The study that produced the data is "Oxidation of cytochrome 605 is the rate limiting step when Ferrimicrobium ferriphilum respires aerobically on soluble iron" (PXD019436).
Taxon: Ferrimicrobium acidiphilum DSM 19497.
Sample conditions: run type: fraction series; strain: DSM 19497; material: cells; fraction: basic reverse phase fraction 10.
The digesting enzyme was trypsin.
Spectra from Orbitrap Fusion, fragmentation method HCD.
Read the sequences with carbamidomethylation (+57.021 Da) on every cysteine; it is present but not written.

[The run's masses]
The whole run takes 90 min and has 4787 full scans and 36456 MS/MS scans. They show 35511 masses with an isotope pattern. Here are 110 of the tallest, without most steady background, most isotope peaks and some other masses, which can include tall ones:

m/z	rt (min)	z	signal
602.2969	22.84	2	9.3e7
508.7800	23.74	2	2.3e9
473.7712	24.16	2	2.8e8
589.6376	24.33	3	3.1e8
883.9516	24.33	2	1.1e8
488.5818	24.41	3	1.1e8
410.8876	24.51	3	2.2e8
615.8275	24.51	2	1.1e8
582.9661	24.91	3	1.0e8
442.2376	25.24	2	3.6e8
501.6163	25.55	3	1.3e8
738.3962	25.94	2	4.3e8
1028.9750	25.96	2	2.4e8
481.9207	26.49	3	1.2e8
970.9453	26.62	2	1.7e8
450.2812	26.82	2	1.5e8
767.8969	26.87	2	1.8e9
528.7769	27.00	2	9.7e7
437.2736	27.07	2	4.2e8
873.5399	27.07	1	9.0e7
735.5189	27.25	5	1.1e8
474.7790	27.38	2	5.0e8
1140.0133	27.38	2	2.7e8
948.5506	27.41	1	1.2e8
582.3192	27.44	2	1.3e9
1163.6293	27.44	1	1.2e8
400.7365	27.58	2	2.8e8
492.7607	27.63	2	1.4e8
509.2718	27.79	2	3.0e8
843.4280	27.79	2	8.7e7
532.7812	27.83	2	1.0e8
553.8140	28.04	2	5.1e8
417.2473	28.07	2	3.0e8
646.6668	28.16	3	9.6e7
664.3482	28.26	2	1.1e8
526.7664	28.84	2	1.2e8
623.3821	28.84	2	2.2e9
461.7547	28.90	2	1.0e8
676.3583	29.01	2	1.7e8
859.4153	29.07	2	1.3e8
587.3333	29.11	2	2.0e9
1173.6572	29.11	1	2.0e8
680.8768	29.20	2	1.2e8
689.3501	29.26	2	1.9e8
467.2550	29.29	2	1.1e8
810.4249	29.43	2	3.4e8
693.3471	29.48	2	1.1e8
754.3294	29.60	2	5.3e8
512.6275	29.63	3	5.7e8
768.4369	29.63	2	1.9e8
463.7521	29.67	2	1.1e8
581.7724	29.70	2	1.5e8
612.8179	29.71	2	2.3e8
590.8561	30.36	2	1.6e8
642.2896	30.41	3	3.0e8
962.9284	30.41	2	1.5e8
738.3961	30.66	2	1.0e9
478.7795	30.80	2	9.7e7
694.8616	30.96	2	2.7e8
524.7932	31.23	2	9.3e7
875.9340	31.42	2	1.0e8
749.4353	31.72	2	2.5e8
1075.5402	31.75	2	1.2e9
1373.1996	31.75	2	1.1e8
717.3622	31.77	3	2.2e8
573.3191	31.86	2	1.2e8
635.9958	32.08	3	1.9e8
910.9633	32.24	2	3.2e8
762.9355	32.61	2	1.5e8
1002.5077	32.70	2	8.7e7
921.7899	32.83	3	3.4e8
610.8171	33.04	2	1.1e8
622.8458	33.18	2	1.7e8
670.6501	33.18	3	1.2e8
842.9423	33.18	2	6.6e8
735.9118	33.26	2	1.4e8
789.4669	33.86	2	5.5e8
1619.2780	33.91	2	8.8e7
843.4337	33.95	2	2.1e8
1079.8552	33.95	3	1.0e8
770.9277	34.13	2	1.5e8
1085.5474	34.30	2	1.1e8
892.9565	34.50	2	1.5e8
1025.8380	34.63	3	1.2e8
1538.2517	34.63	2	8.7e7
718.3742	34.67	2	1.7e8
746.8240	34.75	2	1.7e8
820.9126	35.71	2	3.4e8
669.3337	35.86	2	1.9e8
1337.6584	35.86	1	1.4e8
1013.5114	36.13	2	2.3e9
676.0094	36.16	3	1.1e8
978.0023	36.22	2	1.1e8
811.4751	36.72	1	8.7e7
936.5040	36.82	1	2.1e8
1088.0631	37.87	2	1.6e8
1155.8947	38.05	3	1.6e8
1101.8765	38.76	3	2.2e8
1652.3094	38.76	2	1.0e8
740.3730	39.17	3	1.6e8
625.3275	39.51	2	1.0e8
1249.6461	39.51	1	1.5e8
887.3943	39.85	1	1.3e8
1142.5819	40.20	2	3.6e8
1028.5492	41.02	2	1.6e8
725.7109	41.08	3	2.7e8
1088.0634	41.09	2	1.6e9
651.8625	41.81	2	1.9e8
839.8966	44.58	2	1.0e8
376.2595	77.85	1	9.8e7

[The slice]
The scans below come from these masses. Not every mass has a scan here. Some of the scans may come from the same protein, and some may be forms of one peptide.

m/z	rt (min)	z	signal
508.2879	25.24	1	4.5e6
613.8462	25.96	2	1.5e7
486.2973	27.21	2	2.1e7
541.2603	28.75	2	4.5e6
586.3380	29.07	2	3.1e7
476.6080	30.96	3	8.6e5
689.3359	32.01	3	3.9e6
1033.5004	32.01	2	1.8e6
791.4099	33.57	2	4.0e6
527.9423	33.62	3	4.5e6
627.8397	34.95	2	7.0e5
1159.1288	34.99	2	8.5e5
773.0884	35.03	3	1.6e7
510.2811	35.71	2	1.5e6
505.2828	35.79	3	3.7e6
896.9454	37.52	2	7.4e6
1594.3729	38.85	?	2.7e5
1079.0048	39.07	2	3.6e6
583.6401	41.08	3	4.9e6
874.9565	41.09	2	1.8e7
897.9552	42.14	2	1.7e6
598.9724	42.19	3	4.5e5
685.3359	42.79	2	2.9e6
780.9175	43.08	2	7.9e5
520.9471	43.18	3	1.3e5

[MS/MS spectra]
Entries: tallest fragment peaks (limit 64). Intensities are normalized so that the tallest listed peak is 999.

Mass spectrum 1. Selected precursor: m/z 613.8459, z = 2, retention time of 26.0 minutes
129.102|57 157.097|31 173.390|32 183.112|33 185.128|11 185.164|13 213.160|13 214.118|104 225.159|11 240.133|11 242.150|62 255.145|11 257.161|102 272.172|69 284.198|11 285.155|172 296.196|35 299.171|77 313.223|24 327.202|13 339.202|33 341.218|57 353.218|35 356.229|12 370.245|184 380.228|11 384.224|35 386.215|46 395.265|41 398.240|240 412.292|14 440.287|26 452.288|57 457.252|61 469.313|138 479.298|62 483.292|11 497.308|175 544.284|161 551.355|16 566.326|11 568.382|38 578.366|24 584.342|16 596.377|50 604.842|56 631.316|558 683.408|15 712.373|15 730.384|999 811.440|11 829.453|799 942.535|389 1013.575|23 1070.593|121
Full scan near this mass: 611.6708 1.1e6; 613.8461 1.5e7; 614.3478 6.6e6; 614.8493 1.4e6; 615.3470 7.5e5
What it could be:
1. GVGALVVSSANPR (99%)
From: DUF7507 domain-containing protein (FEAC_09300, A0A0D8FVB6)
Labelled peaks: 129.102 (a2), 157.097 (b2), 185.128 (AL internal), 185.164 (LV-CO internal), 213.160 (LV internal), 214.118 (b3), 242.150 (GAL internal), 255.145 (y2-NH3), 257.161 (a4), 272.172 (y2), 284.198 (ALV internal), 285.155 (b4), 341.218 (VGAL internal), 370.245 (a5), 380.228 (b5-H2O), 386.215 (y3), 398.240 (b5), 457.252 (y4), 469.313 (a6), 479.298 (b6-H2O), 497.308 (b6), 544.284 (y5), 568.382 (a7), 578.366 (b7-H2O), 596.377 (b7), 604.842 (parent-H2O++), 631.316 (y6), 683.408 (b8), 712.373 (y7-H2O), 730.384 (y7), 811.440 (y8-H2O), 829.453 (y8), 942.535 (y9), 1013.575 (y10), 1070.593 (y11)

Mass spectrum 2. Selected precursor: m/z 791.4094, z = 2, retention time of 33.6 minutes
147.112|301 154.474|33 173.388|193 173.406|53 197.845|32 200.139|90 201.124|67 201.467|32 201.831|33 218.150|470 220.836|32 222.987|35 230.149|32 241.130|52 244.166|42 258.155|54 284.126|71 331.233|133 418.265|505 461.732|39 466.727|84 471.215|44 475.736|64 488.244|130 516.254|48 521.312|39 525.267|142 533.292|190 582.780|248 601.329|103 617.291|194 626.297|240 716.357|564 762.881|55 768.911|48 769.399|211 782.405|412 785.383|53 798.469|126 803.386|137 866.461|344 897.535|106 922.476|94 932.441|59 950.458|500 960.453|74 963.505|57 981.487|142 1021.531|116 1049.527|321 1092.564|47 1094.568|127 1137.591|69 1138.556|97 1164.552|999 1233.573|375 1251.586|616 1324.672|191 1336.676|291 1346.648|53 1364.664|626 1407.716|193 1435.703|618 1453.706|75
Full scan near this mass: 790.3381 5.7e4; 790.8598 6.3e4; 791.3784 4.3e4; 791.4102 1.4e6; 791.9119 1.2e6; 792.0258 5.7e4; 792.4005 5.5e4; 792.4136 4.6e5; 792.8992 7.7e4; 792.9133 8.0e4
What it could be:
1. TRTEIDSFVDSLAK (99%)
From: Putative glycine dehydrogenase (Decarboxylating) subunit 1 (gcvPA, A0A0D8FYA5)
Labelled peaks: 147.112 (y1), 200.139 (y2-H2O), 201.124 (y2-NH3), 218.150 (y2), 241.130 (b2-NH3), 258.155 (b2), 331.233 (y3), 418.265 (y4), 466.727 (b8-H2O++), 471.215 (b4-NH3), 475.736 (b8++), 488.244 (b4), 516.254 (b9-H2O++), 525.267 (b9++), 533.292 (y5), 582.780 (b10++), 601.329 (b5), 617.291 (b11-H2O++), 626.297 (b11++), 716.357 (b6), 782.405 (parent-H2O++), 785.383 (b7-H2O), 803.386 (b7), 866.461 (y8), 932.441 (b8-H2O), 950.458 (b8), 981.487 (y9), 1021.531 (a9), 1049.527 (b9), 1094.568 (y10), 1164.552 (b10), 1233.573 (b11-H2O), 1251.586 (b11), 1324.672 (y12), 1336.676 (a12), 1346.648 (b12-H2O), 1364.664 (b12), 1407.716 (a13), 1435.703 (b13)

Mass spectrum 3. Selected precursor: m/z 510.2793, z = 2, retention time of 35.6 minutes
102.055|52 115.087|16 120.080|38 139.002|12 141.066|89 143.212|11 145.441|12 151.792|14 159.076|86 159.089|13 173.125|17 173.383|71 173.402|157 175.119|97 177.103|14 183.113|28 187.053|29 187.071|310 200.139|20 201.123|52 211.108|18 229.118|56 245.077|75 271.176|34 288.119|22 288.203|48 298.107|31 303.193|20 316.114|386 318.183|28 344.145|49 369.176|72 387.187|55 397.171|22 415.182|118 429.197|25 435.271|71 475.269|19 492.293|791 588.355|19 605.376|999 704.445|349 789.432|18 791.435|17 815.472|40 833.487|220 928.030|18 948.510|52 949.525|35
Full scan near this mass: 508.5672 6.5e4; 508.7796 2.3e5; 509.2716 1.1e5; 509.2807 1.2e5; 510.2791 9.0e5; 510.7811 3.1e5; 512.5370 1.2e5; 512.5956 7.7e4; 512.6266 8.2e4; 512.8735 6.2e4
What it could be:
1. AN[+0.9840]EVLGFLR (99%)
From: Methionine--tRNA ligase (metG, A0A0D8FYT4)
Labelled peaks: 102.055 (imm E), 120.080 (imm F), 159.076 (a2), 175.119 (y1), 187.071 (b2), 201.123 (EV-CO internal), 211.108 (EV-H2O internal), 229.118 (EV internal), 245.077 (N[+0.9840]E internal), 271.176 (y2-NH3), 288.119 (a3), 288.203 (y2), 298.107 (b3-H2O), 303.193 (y5++), 316.114 (b3), 318.183 (LGF internal), 344.145 (N[+0.9840]EV internal), 387.187 (a4), 397.171 (b4-H2O), 415.182 (b4), 435.271 (y3), 475.269 (y4-NH3), 492.293 (y4), 588.355 (y5-NH3), 605.376 (y5), 704.445 (y6), 815.472 (y7-H2O), 833.487 (y7), 948.510 (y8)

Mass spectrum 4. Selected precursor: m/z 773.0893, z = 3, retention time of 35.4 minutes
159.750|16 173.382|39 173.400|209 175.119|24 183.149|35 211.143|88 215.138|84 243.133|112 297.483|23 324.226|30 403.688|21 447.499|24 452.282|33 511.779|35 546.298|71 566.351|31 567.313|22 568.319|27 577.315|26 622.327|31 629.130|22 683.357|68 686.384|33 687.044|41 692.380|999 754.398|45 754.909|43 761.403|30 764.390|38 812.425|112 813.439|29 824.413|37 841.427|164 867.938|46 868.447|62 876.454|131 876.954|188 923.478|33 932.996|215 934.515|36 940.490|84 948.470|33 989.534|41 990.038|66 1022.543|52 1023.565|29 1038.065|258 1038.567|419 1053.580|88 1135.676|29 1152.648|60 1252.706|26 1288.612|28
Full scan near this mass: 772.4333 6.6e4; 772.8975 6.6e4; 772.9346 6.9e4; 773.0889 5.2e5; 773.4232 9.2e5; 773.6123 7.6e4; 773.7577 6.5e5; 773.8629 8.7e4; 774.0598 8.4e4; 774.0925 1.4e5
What it could be:
1. IEPLLQDEQVVLVSAHGNSLR (99%)
From: 2,3-bisphosphoglycerate-dependent phosphoglycerate mutase (gpmA, A0A0D8FVC7)
Labelled peaks: 175.119 (y1), 215.138 (a2), 243.133 (b2), 324.226 (PLL internal), 546.298 (y5), 566.351 (b5), 567.313 (PLLQD internal), 568.319 (y11-NH3++), 683.357 (y6), 692.380 (y19+++), 754.398 (y7), 754.909 (y14++), 812.425 (y15++), 841.427 (y8), 867.938 (y16-NH3++), 868.447 (y16-NH3++ isotope), 876.454 (y16++), 876.954 (y16++ isotope), 932.996 (y17++), 940.490 (y9), 989.534 (y18++), 990.038 (y18++ isotope), 1038.065 (y19++), 1038.567 (y19++ isotope), 1053.580 (y10), 1152.648 (y11)

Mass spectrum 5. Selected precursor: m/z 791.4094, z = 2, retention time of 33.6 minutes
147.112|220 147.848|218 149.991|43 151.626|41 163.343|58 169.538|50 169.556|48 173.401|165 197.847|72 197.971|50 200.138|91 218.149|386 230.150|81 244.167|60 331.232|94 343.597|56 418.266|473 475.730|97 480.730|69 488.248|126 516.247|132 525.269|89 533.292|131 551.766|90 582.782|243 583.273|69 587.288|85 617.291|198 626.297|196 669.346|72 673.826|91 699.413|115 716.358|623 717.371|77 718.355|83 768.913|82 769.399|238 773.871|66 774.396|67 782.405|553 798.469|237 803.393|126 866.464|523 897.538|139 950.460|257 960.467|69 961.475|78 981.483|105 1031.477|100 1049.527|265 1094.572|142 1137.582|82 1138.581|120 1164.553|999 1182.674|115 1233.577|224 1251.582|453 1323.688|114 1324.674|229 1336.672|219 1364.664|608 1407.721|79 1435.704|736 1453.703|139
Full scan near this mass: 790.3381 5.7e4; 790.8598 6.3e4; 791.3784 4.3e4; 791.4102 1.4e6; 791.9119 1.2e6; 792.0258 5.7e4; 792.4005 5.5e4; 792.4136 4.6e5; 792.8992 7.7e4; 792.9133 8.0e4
The same precursor as scan 2 and at about the same time. The peaks in common include that scan's y2, y3, y4, y5, y8, y9, y10 and y12.
What it could be:
1. TRTEIDSFVDSLAK (99%)
From: Putative glycine dehydrogenase (Decarboxylating) subunit 1 (gcvPA, A0A0D8FYA5)
Labelled peaks: 147.112 (y1), 200.138 (y2-H2O), 218.149 (y2), 331.232 (y3), 418.266 (y4), 475.730 (b8++), 488.248 (b4), 525.269 (b9++), 533.292 (y5), 582.782 (b10++), 617.291 (b11-H2O++), 626.297 (b11++), 673.826 (b12-H2O++), 716.358 (b6), 718.355 (b13++), 782.405 (parent-H2O++), 803.393 (b7), 866.464 (y8), 950.460 (b8), 981.483 (y9), 1049.527 (b9), 1094.572 (y10), 1164.553 (b10), 1233.577 (b11-H2O), 1251.582 (b11), 1324.674 (y12), 1336.672 (a12), 1364.664 (b12), 1435.704 (b13)

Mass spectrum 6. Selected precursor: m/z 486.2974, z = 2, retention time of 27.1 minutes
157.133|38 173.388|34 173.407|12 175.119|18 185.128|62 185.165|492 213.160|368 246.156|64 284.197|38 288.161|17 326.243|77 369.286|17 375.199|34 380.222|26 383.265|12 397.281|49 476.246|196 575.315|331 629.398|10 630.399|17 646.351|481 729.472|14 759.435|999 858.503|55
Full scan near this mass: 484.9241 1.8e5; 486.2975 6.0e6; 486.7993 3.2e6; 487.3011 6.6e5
What it could be:
1. LVLAVTEAR (99%)
From: Putative glycine dehydrogenase (Decarboxylating) subunit 1 (gcvPA, A0A0D8FYA5)
Labelled peaks: 157.133 (LA-CO internal), 175.119 (y1), 185.128 (LA internal), 185.165 (a2), 213.160 (b2), 246.156 (y2), 284.197 (VLA internal), 288.161 (y5++), 326.243 (b3), 369.286 (a4), 375.199 (y3), 380.222 (y7++), 383.265 (VLAV internal), 397.281 (b4), 476.246 (y4), 575.315 (y5), 646.351 (y6), 759.435 (y7), 858.503 (y8)

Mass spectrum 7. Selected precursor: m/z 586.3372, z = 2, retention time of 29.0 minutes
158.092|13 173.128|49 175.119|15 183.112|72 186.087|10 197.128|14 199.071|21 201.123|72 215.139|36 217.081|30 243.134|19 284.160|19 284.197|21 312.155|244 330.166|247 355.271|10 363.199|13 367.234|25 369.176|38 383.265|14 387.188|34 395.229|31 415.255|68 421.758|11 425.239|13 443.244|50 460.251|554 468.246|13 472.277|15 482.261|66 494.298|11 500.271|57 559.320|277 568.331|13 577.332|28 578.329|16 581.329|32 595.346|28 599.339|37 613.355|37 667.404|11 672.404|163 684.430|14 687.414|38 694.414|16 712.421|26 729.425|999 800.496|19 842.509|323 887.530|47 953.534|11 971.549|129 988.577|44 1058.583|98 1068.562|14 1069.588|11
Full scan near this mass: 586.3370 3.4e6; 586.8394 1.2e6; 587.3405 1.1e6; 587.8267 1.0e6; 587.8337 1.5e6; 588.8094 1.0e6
What it could be:
1. LSEIGLVPSTR (99%)
From: Putative glycine dehydrogenase (Decarboxylating) subunit 1 (gcvPA, A0A0D8FYA5)
Labelled peaks: 158.092 (y1-NH3), 173.128 (a2), 175.119 (y1), 183.112 (b2-H2O), 197.128 (VP internal), 199.071 (SE-H2O internal), 201.123 (b2), 215.139 (EI-CO internal), 217.081 (SE internal), 243.134 (EI internal), 284.160 (VPS internal), 284.197 (IGL internal), 312.155 (b3-H2O), 330.166 (b3), 363.199 (y3), 367.234 (GLVP internal), 383.265 (IGLV internal), 387.188 (SEIG internal), 421.758 (y8++), 425.239 (b4-H2O), 460.251 (y4), 472.277 (a5), 482.261 (b5-H2O), 500.271 (b5), 559.320 (y5), 577.332 (parent-H2O++), 595.346 (b6-H2O), 613.355 (b6), 672.404 (y6), 684.430 (a7), 694.414 (b7-H2O), 712.421 (b7), 729.425 (y7), 842.509 (y8), 953.534 (y9-H2O), 971.549 (y9), 1058.583 (y10)
Likely co-fragmented peptide: NATSLSQLALR, charge 2, m/z 587.33; its peaks: 186.087 (b2), 687.414 (y6), 800.496 (y7), 887.530 (y8), 988.577 (y9)

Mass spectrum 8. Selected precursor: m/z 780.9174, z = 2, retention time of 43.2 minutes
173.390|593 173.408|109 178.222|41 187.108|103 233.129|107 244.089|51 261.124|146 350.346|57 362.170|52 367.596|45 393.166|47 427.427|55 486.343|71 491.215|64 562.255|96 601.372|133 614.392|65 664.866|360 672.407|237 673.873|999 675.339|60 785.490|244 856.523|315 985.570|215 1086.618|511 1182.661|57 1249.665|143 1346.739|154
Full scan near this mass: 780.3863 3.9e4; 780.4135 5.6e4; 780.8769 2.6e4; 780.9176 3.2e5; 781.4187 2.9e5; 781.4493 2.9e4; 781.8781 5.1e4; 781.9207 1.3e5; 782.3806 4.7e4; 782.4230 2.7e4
What it could be:
1. DVPYTEALADVLVR (99%)
From: 2,3-bisphosphoglycerate-dependent phosphoglycerate mutase (gpmA, A0A0D8FVC7)
Labelled peaks: 187.108 (a2), 233.129 (PY-CO internal), 261.124 (PY internal), 362.170 (PYT internal), 486.343 (y4), 491.215 (PYTE internal), 562.255 (PYTEA internal), 601.372 (y5), 664.866 (y12-H2O++), 672.407 (y6), 673.873 (y12++), 675.339 (PYTEAL internal), 785.490 (y7), 856.523 (y8), 985.570 (y9), 1086.618 (y10), 1346.739 (y12)

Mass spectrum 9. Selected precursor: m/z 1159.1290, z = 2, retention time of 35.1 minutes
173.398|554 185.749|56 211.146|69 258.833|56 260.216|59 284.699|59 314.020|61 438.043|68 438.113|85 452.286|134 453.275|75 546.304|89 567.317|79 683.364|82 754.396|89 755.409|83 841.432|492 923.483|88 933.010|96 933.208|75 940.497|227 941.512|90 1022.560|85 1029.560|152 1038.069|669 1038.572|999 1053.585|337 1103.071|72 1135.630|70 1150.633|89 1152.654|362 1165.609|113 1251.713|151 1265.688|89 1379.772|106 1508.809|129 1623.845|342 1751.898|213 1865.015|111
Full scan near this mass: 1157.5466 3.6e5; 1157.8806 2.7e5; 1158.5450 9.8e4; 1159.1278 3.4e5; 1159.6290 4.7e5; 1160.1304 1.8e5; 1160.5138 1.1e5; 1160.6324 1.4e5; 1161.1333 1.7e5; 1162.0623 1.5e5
The same neutral mass as scan 4, at another charge and at about the same time. Shared peaks include scan 4's y6, y7, y8, y9, y10, y11, y17++ and y19++.
What it could be:
1. IEPLLQDEQVVLVSAHGNSLR (99%)
From: 2,3-bisphosphoglycerate-dependent phosphoglycerate mutase (gpmA, A0A0D8FVC7)
Labelled peaks: 211.146 (PL internal), 452.286 (PLLQ internal), 453.275 (b4), 546.304 (y5), 567.317 (PLLQD internal), 683.364 (y6), 754.396 (y7), 841.432 (y8), 923.483 (y9-NH3), 933.010 (y17++), 940.497 (y9), 1029.560 (y19-NH3++), 1038.069 (y19++), 1038.572 (y19++ isotope), 1053.585 (y10), 1135.630 (y11-NH3), 1150.633 (parent-NH3++), 1152.654 (y11), 1165.609 (b10), 1251.713 (y12), 1379.772 (y13), 1508.809 (y14), 1623.845 (y15), 1751.898 (y16), 1865.015 (y17)

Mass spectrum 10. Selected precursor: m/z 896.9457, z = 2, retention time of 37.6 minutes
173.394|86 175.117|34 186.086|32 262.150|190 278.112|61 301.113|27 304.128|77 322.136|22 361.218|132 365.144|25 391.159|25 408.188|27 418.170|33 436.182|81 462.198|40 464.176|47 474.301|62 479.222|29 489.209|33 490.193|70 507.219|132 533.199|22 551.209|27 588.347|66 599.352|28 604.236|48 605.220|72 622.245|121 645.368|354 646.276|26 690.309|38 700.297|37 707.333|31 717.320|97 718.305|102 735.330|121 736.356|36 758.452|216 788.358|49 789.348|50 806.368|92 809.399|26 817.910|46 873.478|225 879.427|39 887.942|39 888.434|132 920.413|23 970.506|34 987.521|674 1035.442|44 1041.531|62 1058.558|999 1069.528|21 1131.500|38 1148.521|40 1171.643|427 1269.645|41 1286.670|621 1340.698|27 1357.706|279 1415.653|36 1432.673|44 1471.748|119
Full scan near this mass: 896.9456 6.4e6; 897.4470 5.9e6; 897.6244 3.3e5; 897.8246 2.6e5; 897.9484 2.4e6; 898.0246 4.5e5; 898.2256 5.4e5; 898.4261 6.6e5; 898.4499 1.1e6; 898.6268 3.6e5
What it could be:
1. ASYNADLANDLGNLVSR (99%)
From: Methionine--tRNA ligase (metG, A0A0D8FYT4)
Labelled peaks: 175.117 (y1), 186.086 (NA internal), 262.150 (y2), 278.112 (YN internal), 301.113 (NAD internal), 304.128 (b3-H2O), 322.136 (b3), 361.218 (y3), 365.144 (SYN internal), 408.188 (a4), 418.170 (b4-H2O), 436.182 (b4), 464.176 (YNAD internal), 474.301 (y4), 479.222 (a5), 489.209 (b5-H2O), 490.193 (b5-NH3), 507.219 (b5), 588.347 (y5), 604.236 (b6-H2O), 605.220 (b6-NH3), 622.245 (b6), 645.368 (y6), 707.333 (a7), 717.320 (b7-H2O), 718.305 (b7-NH3), 735.330 (b7), 758.452 (y7), 788.358 (b8-H2O), 789.348 (b8-NH3), 806.368 (b8), 809.399 (y15-NH3++), 817.910 (y15++), 873.478 (y8), 887.942 (parent-H2O++), 888.434 (parent-NH3++), 920.413 (b9), 987.521 (y9), 1035.442 (b10), 1041.531 (y10-NH3), 1058.558 (y10), 1131.500 (b11-NH3), 1148.521 (b11), 1171.643 (y11), 1269.645 (y12-NH3), 1286.670 (y12), 1357.706 (y13), 1415.653 (b14-NH3), 1432.673 (b14), 1471.748 (y14)

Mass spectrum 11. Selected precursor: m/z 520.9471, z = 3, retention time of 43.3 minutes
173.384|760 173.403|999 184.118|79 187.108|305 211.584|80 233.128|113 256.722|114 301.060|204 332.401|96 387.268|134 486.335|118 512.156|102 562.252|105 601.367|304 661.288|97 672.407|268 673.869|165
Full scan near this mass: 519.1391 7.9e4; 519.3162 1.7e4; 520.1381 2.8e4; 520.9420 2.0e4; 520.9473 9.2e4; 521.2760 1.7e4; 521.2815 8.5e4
Same neutral mass as scan 8, at another charge and at about the same time. The peaks in common include that scan's y4, y5, y6 and y12++.
What it could be:
1. DVPYTEALADVLVR (90%)
From: 2,3-bisphosphoglycerate-dependent phosphoglycerate mutase (gpmA, A0A0D8FVC7)
Labelled peaks: 187.108 (a2), 387.268 (y3), 486.335 (y4), 562.252 (PYTEA internal), 601.367 (y5), 672.407 (y6), 673.869 (y12++)

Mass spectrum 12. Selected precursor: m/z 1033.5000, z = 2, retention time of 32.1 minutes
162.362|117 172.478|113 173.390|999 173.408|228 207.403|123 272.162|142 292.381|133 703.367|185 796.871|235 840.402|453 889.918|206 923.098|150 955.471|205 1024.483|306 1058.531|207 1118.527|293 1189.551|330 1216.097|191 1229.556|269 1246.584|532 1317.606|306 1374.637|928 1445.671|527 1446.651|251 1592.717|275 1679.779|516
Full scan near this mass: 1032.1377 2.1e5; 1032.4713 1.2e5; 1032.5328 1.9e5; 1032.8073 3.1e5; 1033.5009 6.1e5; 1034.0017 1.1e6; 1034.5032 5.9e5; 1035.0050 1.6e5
What it could be:
1. SSLVSFAGAGAYDHDLSAAAR (99%)
From: Putative glycine dehydrogenase (Decarboxylating) subunit 1 (gcvPA, A0A0D8FYA5)
Labelled peaks: 272.162 (LSA internal), 703.367 (y7), 796.871 (y16++), 840.402 (y17++), 889.918 (y18++), 955.471 (y9), 1024.483 (parent-H2O++), 1118.527 (y10), 1189.551 (y11), 1229.556 (y12-NH3), 1246.584 (y12), 1317.606 (y13), 1374.637 (y14), 1445.671 (y15), 1592.717 (y16), 1679.779 (y17)

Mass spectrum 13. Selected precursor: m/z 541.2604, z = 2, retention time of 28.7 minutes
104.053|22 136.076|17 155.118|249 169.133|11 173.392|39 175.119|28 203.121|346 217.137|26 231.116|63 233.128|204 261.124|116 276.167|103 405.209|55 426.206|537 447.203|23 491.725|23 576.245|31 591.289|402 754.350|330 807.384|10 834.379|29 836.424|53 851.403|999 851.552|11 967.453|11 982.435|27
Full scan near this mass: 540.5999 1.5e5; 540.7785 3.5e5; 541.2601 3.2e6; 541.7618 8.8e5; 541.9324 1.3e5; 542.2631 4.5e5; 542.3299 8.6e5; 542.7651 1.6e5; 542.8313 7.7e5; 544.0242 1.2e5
What it could be:
1. VMPYWETR (99%)
From: 2,3-bisphosphoglycerate-dependent phosphoglycerate mutase (gpmA, A0A0D8FVC7)
Labelled peaks: 104.053 (imm M), 136.076 (imm Y), 175.119 (y1), 203.121 (a2), 231.116 (b2), 233.128 (PY-CO internal), 261.124 (PY internal), 276.167 (y2), 405.209 (y3), 426.206 (y6++), 447.203 (PYW internal), 491.725 (y7++), 576.245 (PYWE internal), 591.289 (y4), 754.350 (y5), 834.379 (y6-NH3), 851.403 (y6)

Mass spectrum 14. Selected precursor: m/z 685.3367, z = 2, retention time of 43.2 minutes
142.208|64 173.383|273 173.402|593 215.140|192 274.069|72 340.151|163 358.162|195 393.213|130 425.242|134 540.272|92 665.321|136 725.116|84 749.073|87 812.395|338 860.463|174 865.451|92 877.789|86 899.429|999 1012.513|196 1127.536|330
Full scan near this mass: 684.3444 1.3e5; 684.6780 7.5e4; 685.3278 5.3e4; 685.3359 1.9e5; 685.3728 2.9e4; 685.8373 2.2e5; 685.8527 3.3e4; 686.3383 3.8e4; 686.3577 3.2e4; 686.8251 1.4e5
What it could be:
1. ELDISFDDFIR (99%)
From: Methionine--tRNA ligase (metG, A0A0D8FYT4)
Labelled peaks: 215.140 (a2), 340.151 (b3-H2O), 358.162 (b3), 540.272 (b5-H2O), 665.321 (y5), 812.395 (y6), 899.429 (y7), 1012.513 (y8), 1127.536 (y9)

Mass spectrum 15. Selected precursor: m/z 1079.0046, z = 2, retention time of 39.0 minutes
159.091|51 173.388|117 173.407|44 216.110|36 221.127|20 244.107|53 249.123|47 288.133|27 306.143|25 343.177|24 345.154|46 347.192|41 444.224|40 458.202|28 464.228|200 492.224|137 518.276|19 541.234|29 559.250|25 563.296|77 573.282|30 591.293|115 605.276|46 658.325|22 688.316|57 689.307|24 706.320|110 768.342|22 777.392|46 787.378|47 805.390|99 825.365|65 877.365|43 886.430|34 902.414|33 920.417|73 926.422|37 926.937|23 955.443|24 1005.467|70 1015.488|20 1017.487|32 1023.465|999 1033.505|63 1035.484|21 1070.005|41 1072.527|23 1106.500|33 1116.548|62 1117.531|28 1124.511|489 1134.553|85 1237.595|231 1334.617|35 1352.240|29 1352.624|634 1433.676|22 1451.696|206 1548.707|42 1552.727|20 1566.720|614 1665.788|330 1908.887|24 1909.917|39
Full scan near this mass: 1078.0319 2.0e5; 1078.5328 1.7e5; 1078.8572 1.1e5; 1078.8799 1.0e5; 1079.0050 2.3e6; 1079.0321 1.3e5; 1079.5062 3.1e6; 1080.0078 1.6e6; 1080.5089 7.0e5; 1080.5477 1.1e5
What it could be:
1. FTGWVDVDLTPTGYEEAEK (99%)
From: 2,3-bisphosphoglycerate-dependent phosphoglycerate mutase (gpmA, A0A0D8FVC7)
Labelled peaks: 159.091 (imm W), 221.127 (a2), 244.107 (GW internal), 249.123 (b2), 288.133 (b3-H2O), 306.143 (b3), 343.177 (GWV internal), 345.154 (TGW internal), 347.192 (y3), 444.224 (TGWV internal), 458.202 (GWVD internal), 464.228 (a4), 492.224 (b4), 563.296 (a5), 573.282 (b5-H2O), 591.293 (b5), 605.276 (y5), 688.316 (b6-H2O), 706.320 (b6), 768.342 (y6), 777.392 (a7), 787.378 (b7-H2O), 805.390 (b7), 825.365 (y7), 902.414 (b8-H2O), 920.417 (b8), 926.422 (y8), 1005.467 (y18++), 1015.488 (b9-H2O), 1023.465 (y9), 1033.505 (b9), 1070.005 (parent-H2O++), 1106.500 (y10-H2O), 1116.548 (b10-H2O), 1124.511 (y10), 1134.553 (b10), 1237.595 (y11), 1334.617 (y12-H2O), 1352.624 (y12), 1433.676 (y13-H2O), 1451.696 (y13), 1548.707 (y14-H2O), 1552.727 (b14), 1566.720 (y14), 1665.788 (y15), 1908.887 (y17)

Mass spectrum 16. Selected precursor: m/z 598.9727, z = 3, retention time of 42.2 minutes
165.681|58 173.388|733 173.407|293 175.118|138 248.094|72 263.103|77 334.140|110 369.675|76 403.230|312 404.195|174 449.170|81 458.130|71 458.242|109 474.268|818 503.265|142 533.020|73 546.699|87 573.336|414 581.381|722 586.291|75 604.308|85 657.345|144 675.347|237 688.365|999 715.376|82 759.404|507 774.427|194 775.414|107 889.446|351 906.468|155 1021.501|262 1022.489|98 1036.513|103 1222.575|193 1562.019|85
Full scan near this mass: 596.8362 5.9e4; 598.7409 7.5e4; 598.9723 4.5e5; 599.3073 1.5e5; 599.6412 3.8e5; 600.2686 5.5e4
What it could be:
1. AGFQVTAVDFADVALDR (99%)
From: Putative S-adenosyl-L-methionine-dependent methyltransferase TehB (tehB, A0A0D8FTD9)
Labelled peaks: 175.118 (y1), 263.103 (DF internal), 334.140 (DFA internal), 403.230 (y3), 404.195 (b4), 449.170 (DFAD internal), 474.268 (y4), 503.265 (b5), 573.336 (y5), 586.291 (b6-H2O), 604.308 (b6), 657.345 (b7-H2O), 675.347 (b7), 688.365 (y6), 759.404 (y7), 774.427 (b8), 889.446 (b9), 906.468 (y8), 1021.501 (y9), 1036.513 (b10), 1222.575 (b12)

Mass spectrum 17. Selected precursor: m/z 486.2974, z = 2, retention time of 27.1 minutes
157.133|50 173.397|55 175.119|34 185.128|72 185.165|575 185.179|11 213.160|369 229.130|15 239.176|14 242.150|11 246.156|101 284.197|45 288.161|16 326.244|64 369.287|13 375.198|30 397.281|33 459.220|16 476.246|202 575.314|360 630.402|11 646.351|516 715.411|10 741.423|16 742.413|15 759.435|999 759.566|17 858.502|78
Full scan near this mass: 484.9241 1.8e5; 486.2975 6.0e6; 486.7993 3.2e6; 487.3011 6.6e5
The same precursor as scan 6 and at about the same time. The peaks in common include that scan's y2, y3, y4, y5, y5++, y6, y7 and y8.
What it could be:
1. LVLAVTEAR (99%)
From: Putative glycine dehydrogenase (Decarboxylating) subunit 1 (gcvPA, A0A0D8FYA5)
Labelled peaks: 157.133 (LA-CO internal), 175.119 (y1), 185.128 (LA internal), 185.165 (a2), 213.160 (b2), 229.130 (y2-NH3), 246.156 (y2), 284.197 (VLA internal), 288.161 (y5++), 326.244 (b3), 369.287 (a4), 375.198 (y3), 397.281 (b4), 459.220 (y4-NH3), 476.246 (y4), 575.314 (y5), 646.351 (y6), 741.423 (y7-H2O), 742.413 (y7-NH3), 759.435 (y7), 858.502 (y8)

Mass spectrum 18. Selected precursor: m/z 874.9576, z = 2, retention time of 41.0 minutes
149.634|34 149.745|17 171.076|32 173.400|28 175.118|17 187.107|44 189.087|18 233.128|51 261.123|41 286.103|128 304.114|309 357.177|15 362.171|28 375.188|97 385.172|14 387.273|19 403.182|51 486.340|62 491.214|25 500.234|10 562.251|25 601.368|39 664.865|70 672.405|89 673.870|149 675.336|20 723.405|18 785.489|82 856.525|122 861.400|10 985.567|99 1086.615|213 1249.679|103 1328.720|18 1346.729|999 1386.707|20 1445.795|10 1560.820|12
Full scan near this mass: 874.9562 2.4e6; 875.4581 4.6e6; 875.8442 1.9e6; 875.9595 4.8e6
Compared with scan 8, this peptide measures about 188.08 Da heavier. Shared peaks include scan 8's y5, y6, y7, y8, y9, y10, y12 and y12++.
What it could be:
1. STDVPYTEALADVLVR (99%)
From: 2,3-bisphosphoglycerate-dependent phosphoglycerate mutase (gpmA, A0A0D8FVC7)
Labelled peaks: 171.076 (b2-H2O), 175.118 (y1), 189.087 (b2), 233.128 (PY-CO internal), 261.123 (PY internal), 286.103 (b3-H2O), 304.114 (b3), 362.171 (PYT internal), 375.188 (a4), 385.172 (b4-H2O), 387.273 (y3), 403.182 (b4), 486.340 (y4), 491.214 (PYTE internal), 500.234 (b5), 562.251 (PYTEA internal), 601.368 (y5), 664.865 (y12-H2O++), 672.405 (y6), 673.870 (y12++), 675.336 (PYTEAL internal), 723.405 (y13++), 785.489 (y7), 856.525 (y8), 985.567 (y9), 1086.615 (y10), 1249.679 (y11), 1328.720 (y12-H2O), 1346.729 (y12), 1445.795 (y13), 1560.820 (y14)

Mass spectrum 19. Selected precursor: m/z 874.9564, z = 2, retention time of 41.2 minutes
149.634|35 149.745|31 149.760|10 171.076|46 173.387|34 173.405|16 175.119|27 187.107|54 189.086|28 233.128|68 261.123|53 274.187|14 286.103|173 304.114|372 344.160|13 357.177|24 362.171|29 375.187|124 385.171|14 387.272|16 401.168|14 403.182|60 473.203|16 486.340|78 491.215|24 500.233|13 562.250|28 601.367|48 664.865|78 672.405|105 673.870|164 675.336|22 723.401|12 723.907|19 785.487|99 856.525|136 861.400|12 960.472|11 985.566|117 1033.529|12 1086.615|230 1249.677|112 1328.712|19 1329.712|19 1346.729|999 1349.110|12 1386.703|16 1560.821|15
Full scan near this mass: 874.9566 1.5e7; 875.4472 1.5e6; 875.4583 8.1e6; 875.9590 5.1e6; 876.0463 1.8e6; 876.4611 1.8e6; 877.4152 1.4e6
The same precursor as scan 18 and at about the same time. Shared peaks include that scan's y8, y9, y10, y11, y12, y12++, y13++ and y14.
What it could be:
1. STDVPYTEALADVLVR (99%)
From: 2,3-bisphosphoglycerate-dependent phosphoglycerate mutase (gpmA, A0A0D8FVC7)
Labelled peaks: 171.076 (b2-H2O), 175.119 (y1), 189.086 (b2), 233.128 (PY-CO internal), 261.123 (PY internal), 274.187 (y2), 286.103 (b3-H2O), 304.114 (b3), 344.160 (PYT-H2O internal), 362.171 (PYT internal), 375.187 (a4), 385.171 (b4-H2O), 387.272 (y3), 403.182 (b4), 486.340 (y4), 491.215 (PYTE internal), 500.233 (b5), 562.250 (PYTEA internal), 601.367 (y5), 664.865 (y12-H2O++), 672.405 (y6), 673.870 (y12++), 675.336 (PYTEAL internal), 723.401 (y13++), 723.907 (y13++ isotope), 785.487 (y7), 856.525 (y8), 985.566 (y9), 1086.615 (y10), 1249.677 (y11), 1328.712 (y12-H2O), 1329.712 (y12-NH3), 1346.729 (y12), 1560.821 (y14)

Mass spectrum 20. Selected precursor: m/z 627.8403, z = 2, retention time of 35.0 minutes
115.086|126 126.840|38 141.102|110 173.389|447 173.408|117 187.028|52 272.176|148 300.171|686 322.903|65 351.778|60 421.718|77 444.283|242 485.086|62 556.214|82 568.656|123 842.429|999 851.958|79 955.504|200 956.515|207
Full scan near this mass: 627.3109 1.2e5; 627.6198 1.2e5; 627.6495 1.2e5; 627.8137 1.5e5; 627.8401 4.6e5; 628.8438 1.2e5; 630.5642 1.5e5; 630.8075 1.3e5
What it could be:
1. LWIPDADPSLK (90%)
From: Putative S-adenosyl-L-methionine-dependent methyltransferase TehB (tehB, A0A0D8FTD9)
Labelled peaks: 272.176 (a2), 300.171 (b2), 421.718 (y8++), 444.283 (y4), 842.429 (y8), 955.504 (y9), 956.515 (y9 isotope)

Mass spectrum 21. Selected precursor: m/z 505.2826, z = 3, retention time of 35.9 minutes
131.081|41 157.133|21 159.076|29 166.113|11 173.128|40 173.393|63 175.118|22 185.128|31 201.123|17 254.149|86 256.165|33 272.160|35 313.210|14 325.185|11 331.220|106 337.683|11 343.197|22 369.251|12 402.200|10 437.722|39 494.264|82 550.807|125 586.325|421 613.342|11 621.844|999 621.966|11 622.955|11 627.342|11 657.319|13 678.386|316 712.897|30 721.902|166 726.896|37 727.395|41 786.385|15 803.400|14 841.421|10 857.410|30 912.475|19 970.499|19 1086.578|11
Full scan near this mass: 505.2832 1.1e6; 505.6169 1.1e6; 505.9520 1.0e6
What it could be:
1. ASIAALLAEEVDRR (99%)
From: 3-dehydroquinate synthase (aroB, A0A0D8FR81)
Labelled peaks: 131.081 (a2), 157.133 (IA-CO internal), 159.076 (b2), 166.113 (y2++), 173.128 (SI-CO internal), 175.118 (y1), 185.128 (IA internal), 201.123 (SI internal), 254.149 (b3-H2O), 256.165 (IAA internal), 272.160 (b3), 313.210 (y2-H2O), 325.185 (b4-H2O), 331.220 (y2), 337.683 (y5++), 343.197 (b4), 369.251 (IAAL internal), 402.200 (y6++), 437.722 (y7++), 494.264 (y8++), 550.807 (y9++), 586.325 (y10++), 621.844 (y11++), 678.386 (y12++), 712.897 (y13-H2O++), 721.902 (y13++), 803.400 (y6), 857.410 (y7-NH3), 970.499 (y8-NH3)

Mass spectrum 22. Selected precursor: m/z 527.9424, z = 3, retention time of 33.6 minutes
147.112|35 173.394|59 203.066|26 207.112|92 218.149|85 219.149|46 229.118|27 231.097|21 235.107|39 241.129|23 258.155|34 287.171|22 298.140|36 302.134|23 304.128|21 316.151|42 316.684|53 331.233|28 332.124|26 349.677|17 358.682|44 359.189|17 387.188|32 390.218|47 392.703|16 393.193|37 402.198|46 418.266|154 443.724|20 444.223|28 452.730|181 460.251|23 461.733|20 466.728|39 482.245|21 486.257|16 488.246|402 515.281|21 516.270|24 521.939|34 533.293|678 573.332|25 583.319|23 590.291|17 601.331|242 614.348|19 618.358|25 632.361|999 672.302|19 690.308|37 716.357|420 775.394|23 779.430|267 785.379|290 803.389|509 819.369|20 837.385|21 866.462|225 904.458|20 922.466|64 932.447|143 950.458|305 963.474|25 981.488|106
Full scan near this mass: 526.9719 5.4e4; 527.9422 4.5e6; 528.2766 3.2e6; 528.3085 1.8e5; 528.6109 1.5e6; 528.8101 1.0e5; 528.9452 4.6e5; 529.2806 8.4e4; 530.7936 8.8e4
Same neutral mass as scan 2, in a different charge state and at about the same time. Shared peaks include scan 2's b8, y1, y2, y3, y4, y5, y8 and y9.
What it could be:
1. TRTEIDSFVDSLAK (99%)
From: Putative glycine dehydrogenase (Decarboxylating) subunit 1 (gcvPA, A0A0D8FYA5)
Labelled peaks: 147.112 (y1), 203.066 (DS internal), 207.112 (SF-CO internal), 218.149 (y2), 229.118 (ID internal), 231.097 (TE internal), 235.107 (SF internal), 241.129 (b2-NH3), 258.155 (b2), 298.140 (IDS-H2O internal), 302.134 (VDS internal), 316.151 (IDS internal), 316.684 (y6++), 331.233 (y3), 349.677 (b6-H2O++), 358.682 (b6++), 387.188 (DSLA internal), 390.218 (y7++), 393.193 (b7-H2O++), 402.198 (b7++), 418.266 (y4), 460.251 (a4), 466.728 (b8-H2O++), 482.245 (y9-H2O++), 488.246 (b4), 515.281 (y5-H2O), 516.270 (y5-NH3), 521.939 (parent-H2O+++), 533.293 (y5), 573.332 (a5), 583.319 (b5-H2O), 601.331 (b5), 614.348 (y6-H2O), 632.361 (y6), 716.357 (b6), 775.394 (a7), 779.430 (y7), 785.379 (b7-H2O), 803.389 (b7), 866.462 (y8), 922.466 (a8), 932.447 (b8-H2O), 950.458 (b8), 963.474 (y9-H2O), 981.488 (y9)

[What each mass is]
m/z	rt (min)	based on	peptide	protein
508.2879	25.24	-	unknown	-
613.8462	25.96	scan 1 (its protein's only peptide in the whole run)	GVGALVVSSANPR	DUF7507 domain-containing protein (A0A0D8FVB6) (rests on one peptide)
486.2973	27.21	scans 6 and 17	LVLAVTEAR	gcvPA
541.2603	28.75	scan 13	VMPYWETR	gpmA
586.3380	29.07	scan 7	LSEIGLVPSTR	gcvPA
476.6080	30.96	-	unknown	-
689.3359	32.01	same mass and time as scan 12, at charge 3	SSLVSFAGAGAYDHDLSAAAR	gcvPA
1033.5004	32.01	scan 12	SSLVSFAGAGAYDHDLSAAAR	gcvPA
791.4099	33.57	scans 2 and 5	TRTEIDSFVDSLAK	gcvPA
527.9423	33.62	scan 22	TRTEIDSFVDSLAK	gcvPA
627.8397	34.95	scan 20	LWIPDADPSLK	tehB
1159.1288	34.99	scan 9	IEPLLQDEQVVLVSAHGNSLR	gpmA
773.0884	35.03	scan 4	IEPLLQDEQVVLVSAHGNSLR	gpmA
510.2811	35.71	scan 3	AN[+0.9840]EVLGFLR	metG
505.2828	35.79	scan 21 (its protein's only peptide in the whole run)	ASIAALLAEEVDRR	aroB (rests on one peptide)
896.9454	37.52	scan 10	ASYNADLANDLGNLVSR	metG
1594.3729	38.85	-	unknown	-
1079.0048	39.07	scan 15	FTGWVDVDLTPTGYEEAEK	gpmA
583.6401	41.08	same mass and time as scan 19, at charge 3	STDVPYTEALADVLVR	gpmA
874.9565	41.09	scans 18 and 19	STDVPYTEALADVLVR	gpmA
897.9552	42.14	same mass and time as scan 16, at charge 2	AGFQVTAVDFADVALDR	tehB
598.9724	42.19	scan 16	AGFQVTAVDFADVALDR	tehB
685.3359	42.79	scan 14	ELDISFDDFIR	metG
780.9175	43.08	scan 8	DVPYTEALADVLVR	gpmA
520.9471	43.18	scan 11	DVPYTEALADVLVR	gpmA

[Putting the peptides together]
- Scans 2, 5, 6, 7, 12, 17 and 22: 4 peptides of Putative glycine dehydrogenase (Decarboxylating) subunit 1 (gcvPA, A0A0D8FYA5). These scans cover residues 68-88, 369-379 and 418-440 of its 443 residues.
- Scans 3, 10 and 14: 3 peptides of Methionine--tRNA ligase (metG, A0A0D8FYT4). These scans cover residues 83-93, 187-195 and 341-357 of its 498 residues.
- Scans 4, 8, 9, 11, 13, 15, 18 and 19: 5 peptides of 2,3-bisphosphoglycerate-dependent phosphoglycerate mutase (gpmA, A0A0D8FVC7). These scans cover residues 20-38 and 143-187 of its 228 residues.
- Scans 16 and 20: 2 peptides of Putative S-adenosyl-L-methionine-dependent methyltransferase TehB (tehB, A0A0D8FTD9). These scans cover residues 17-27 and 55-71 of its 199 residues.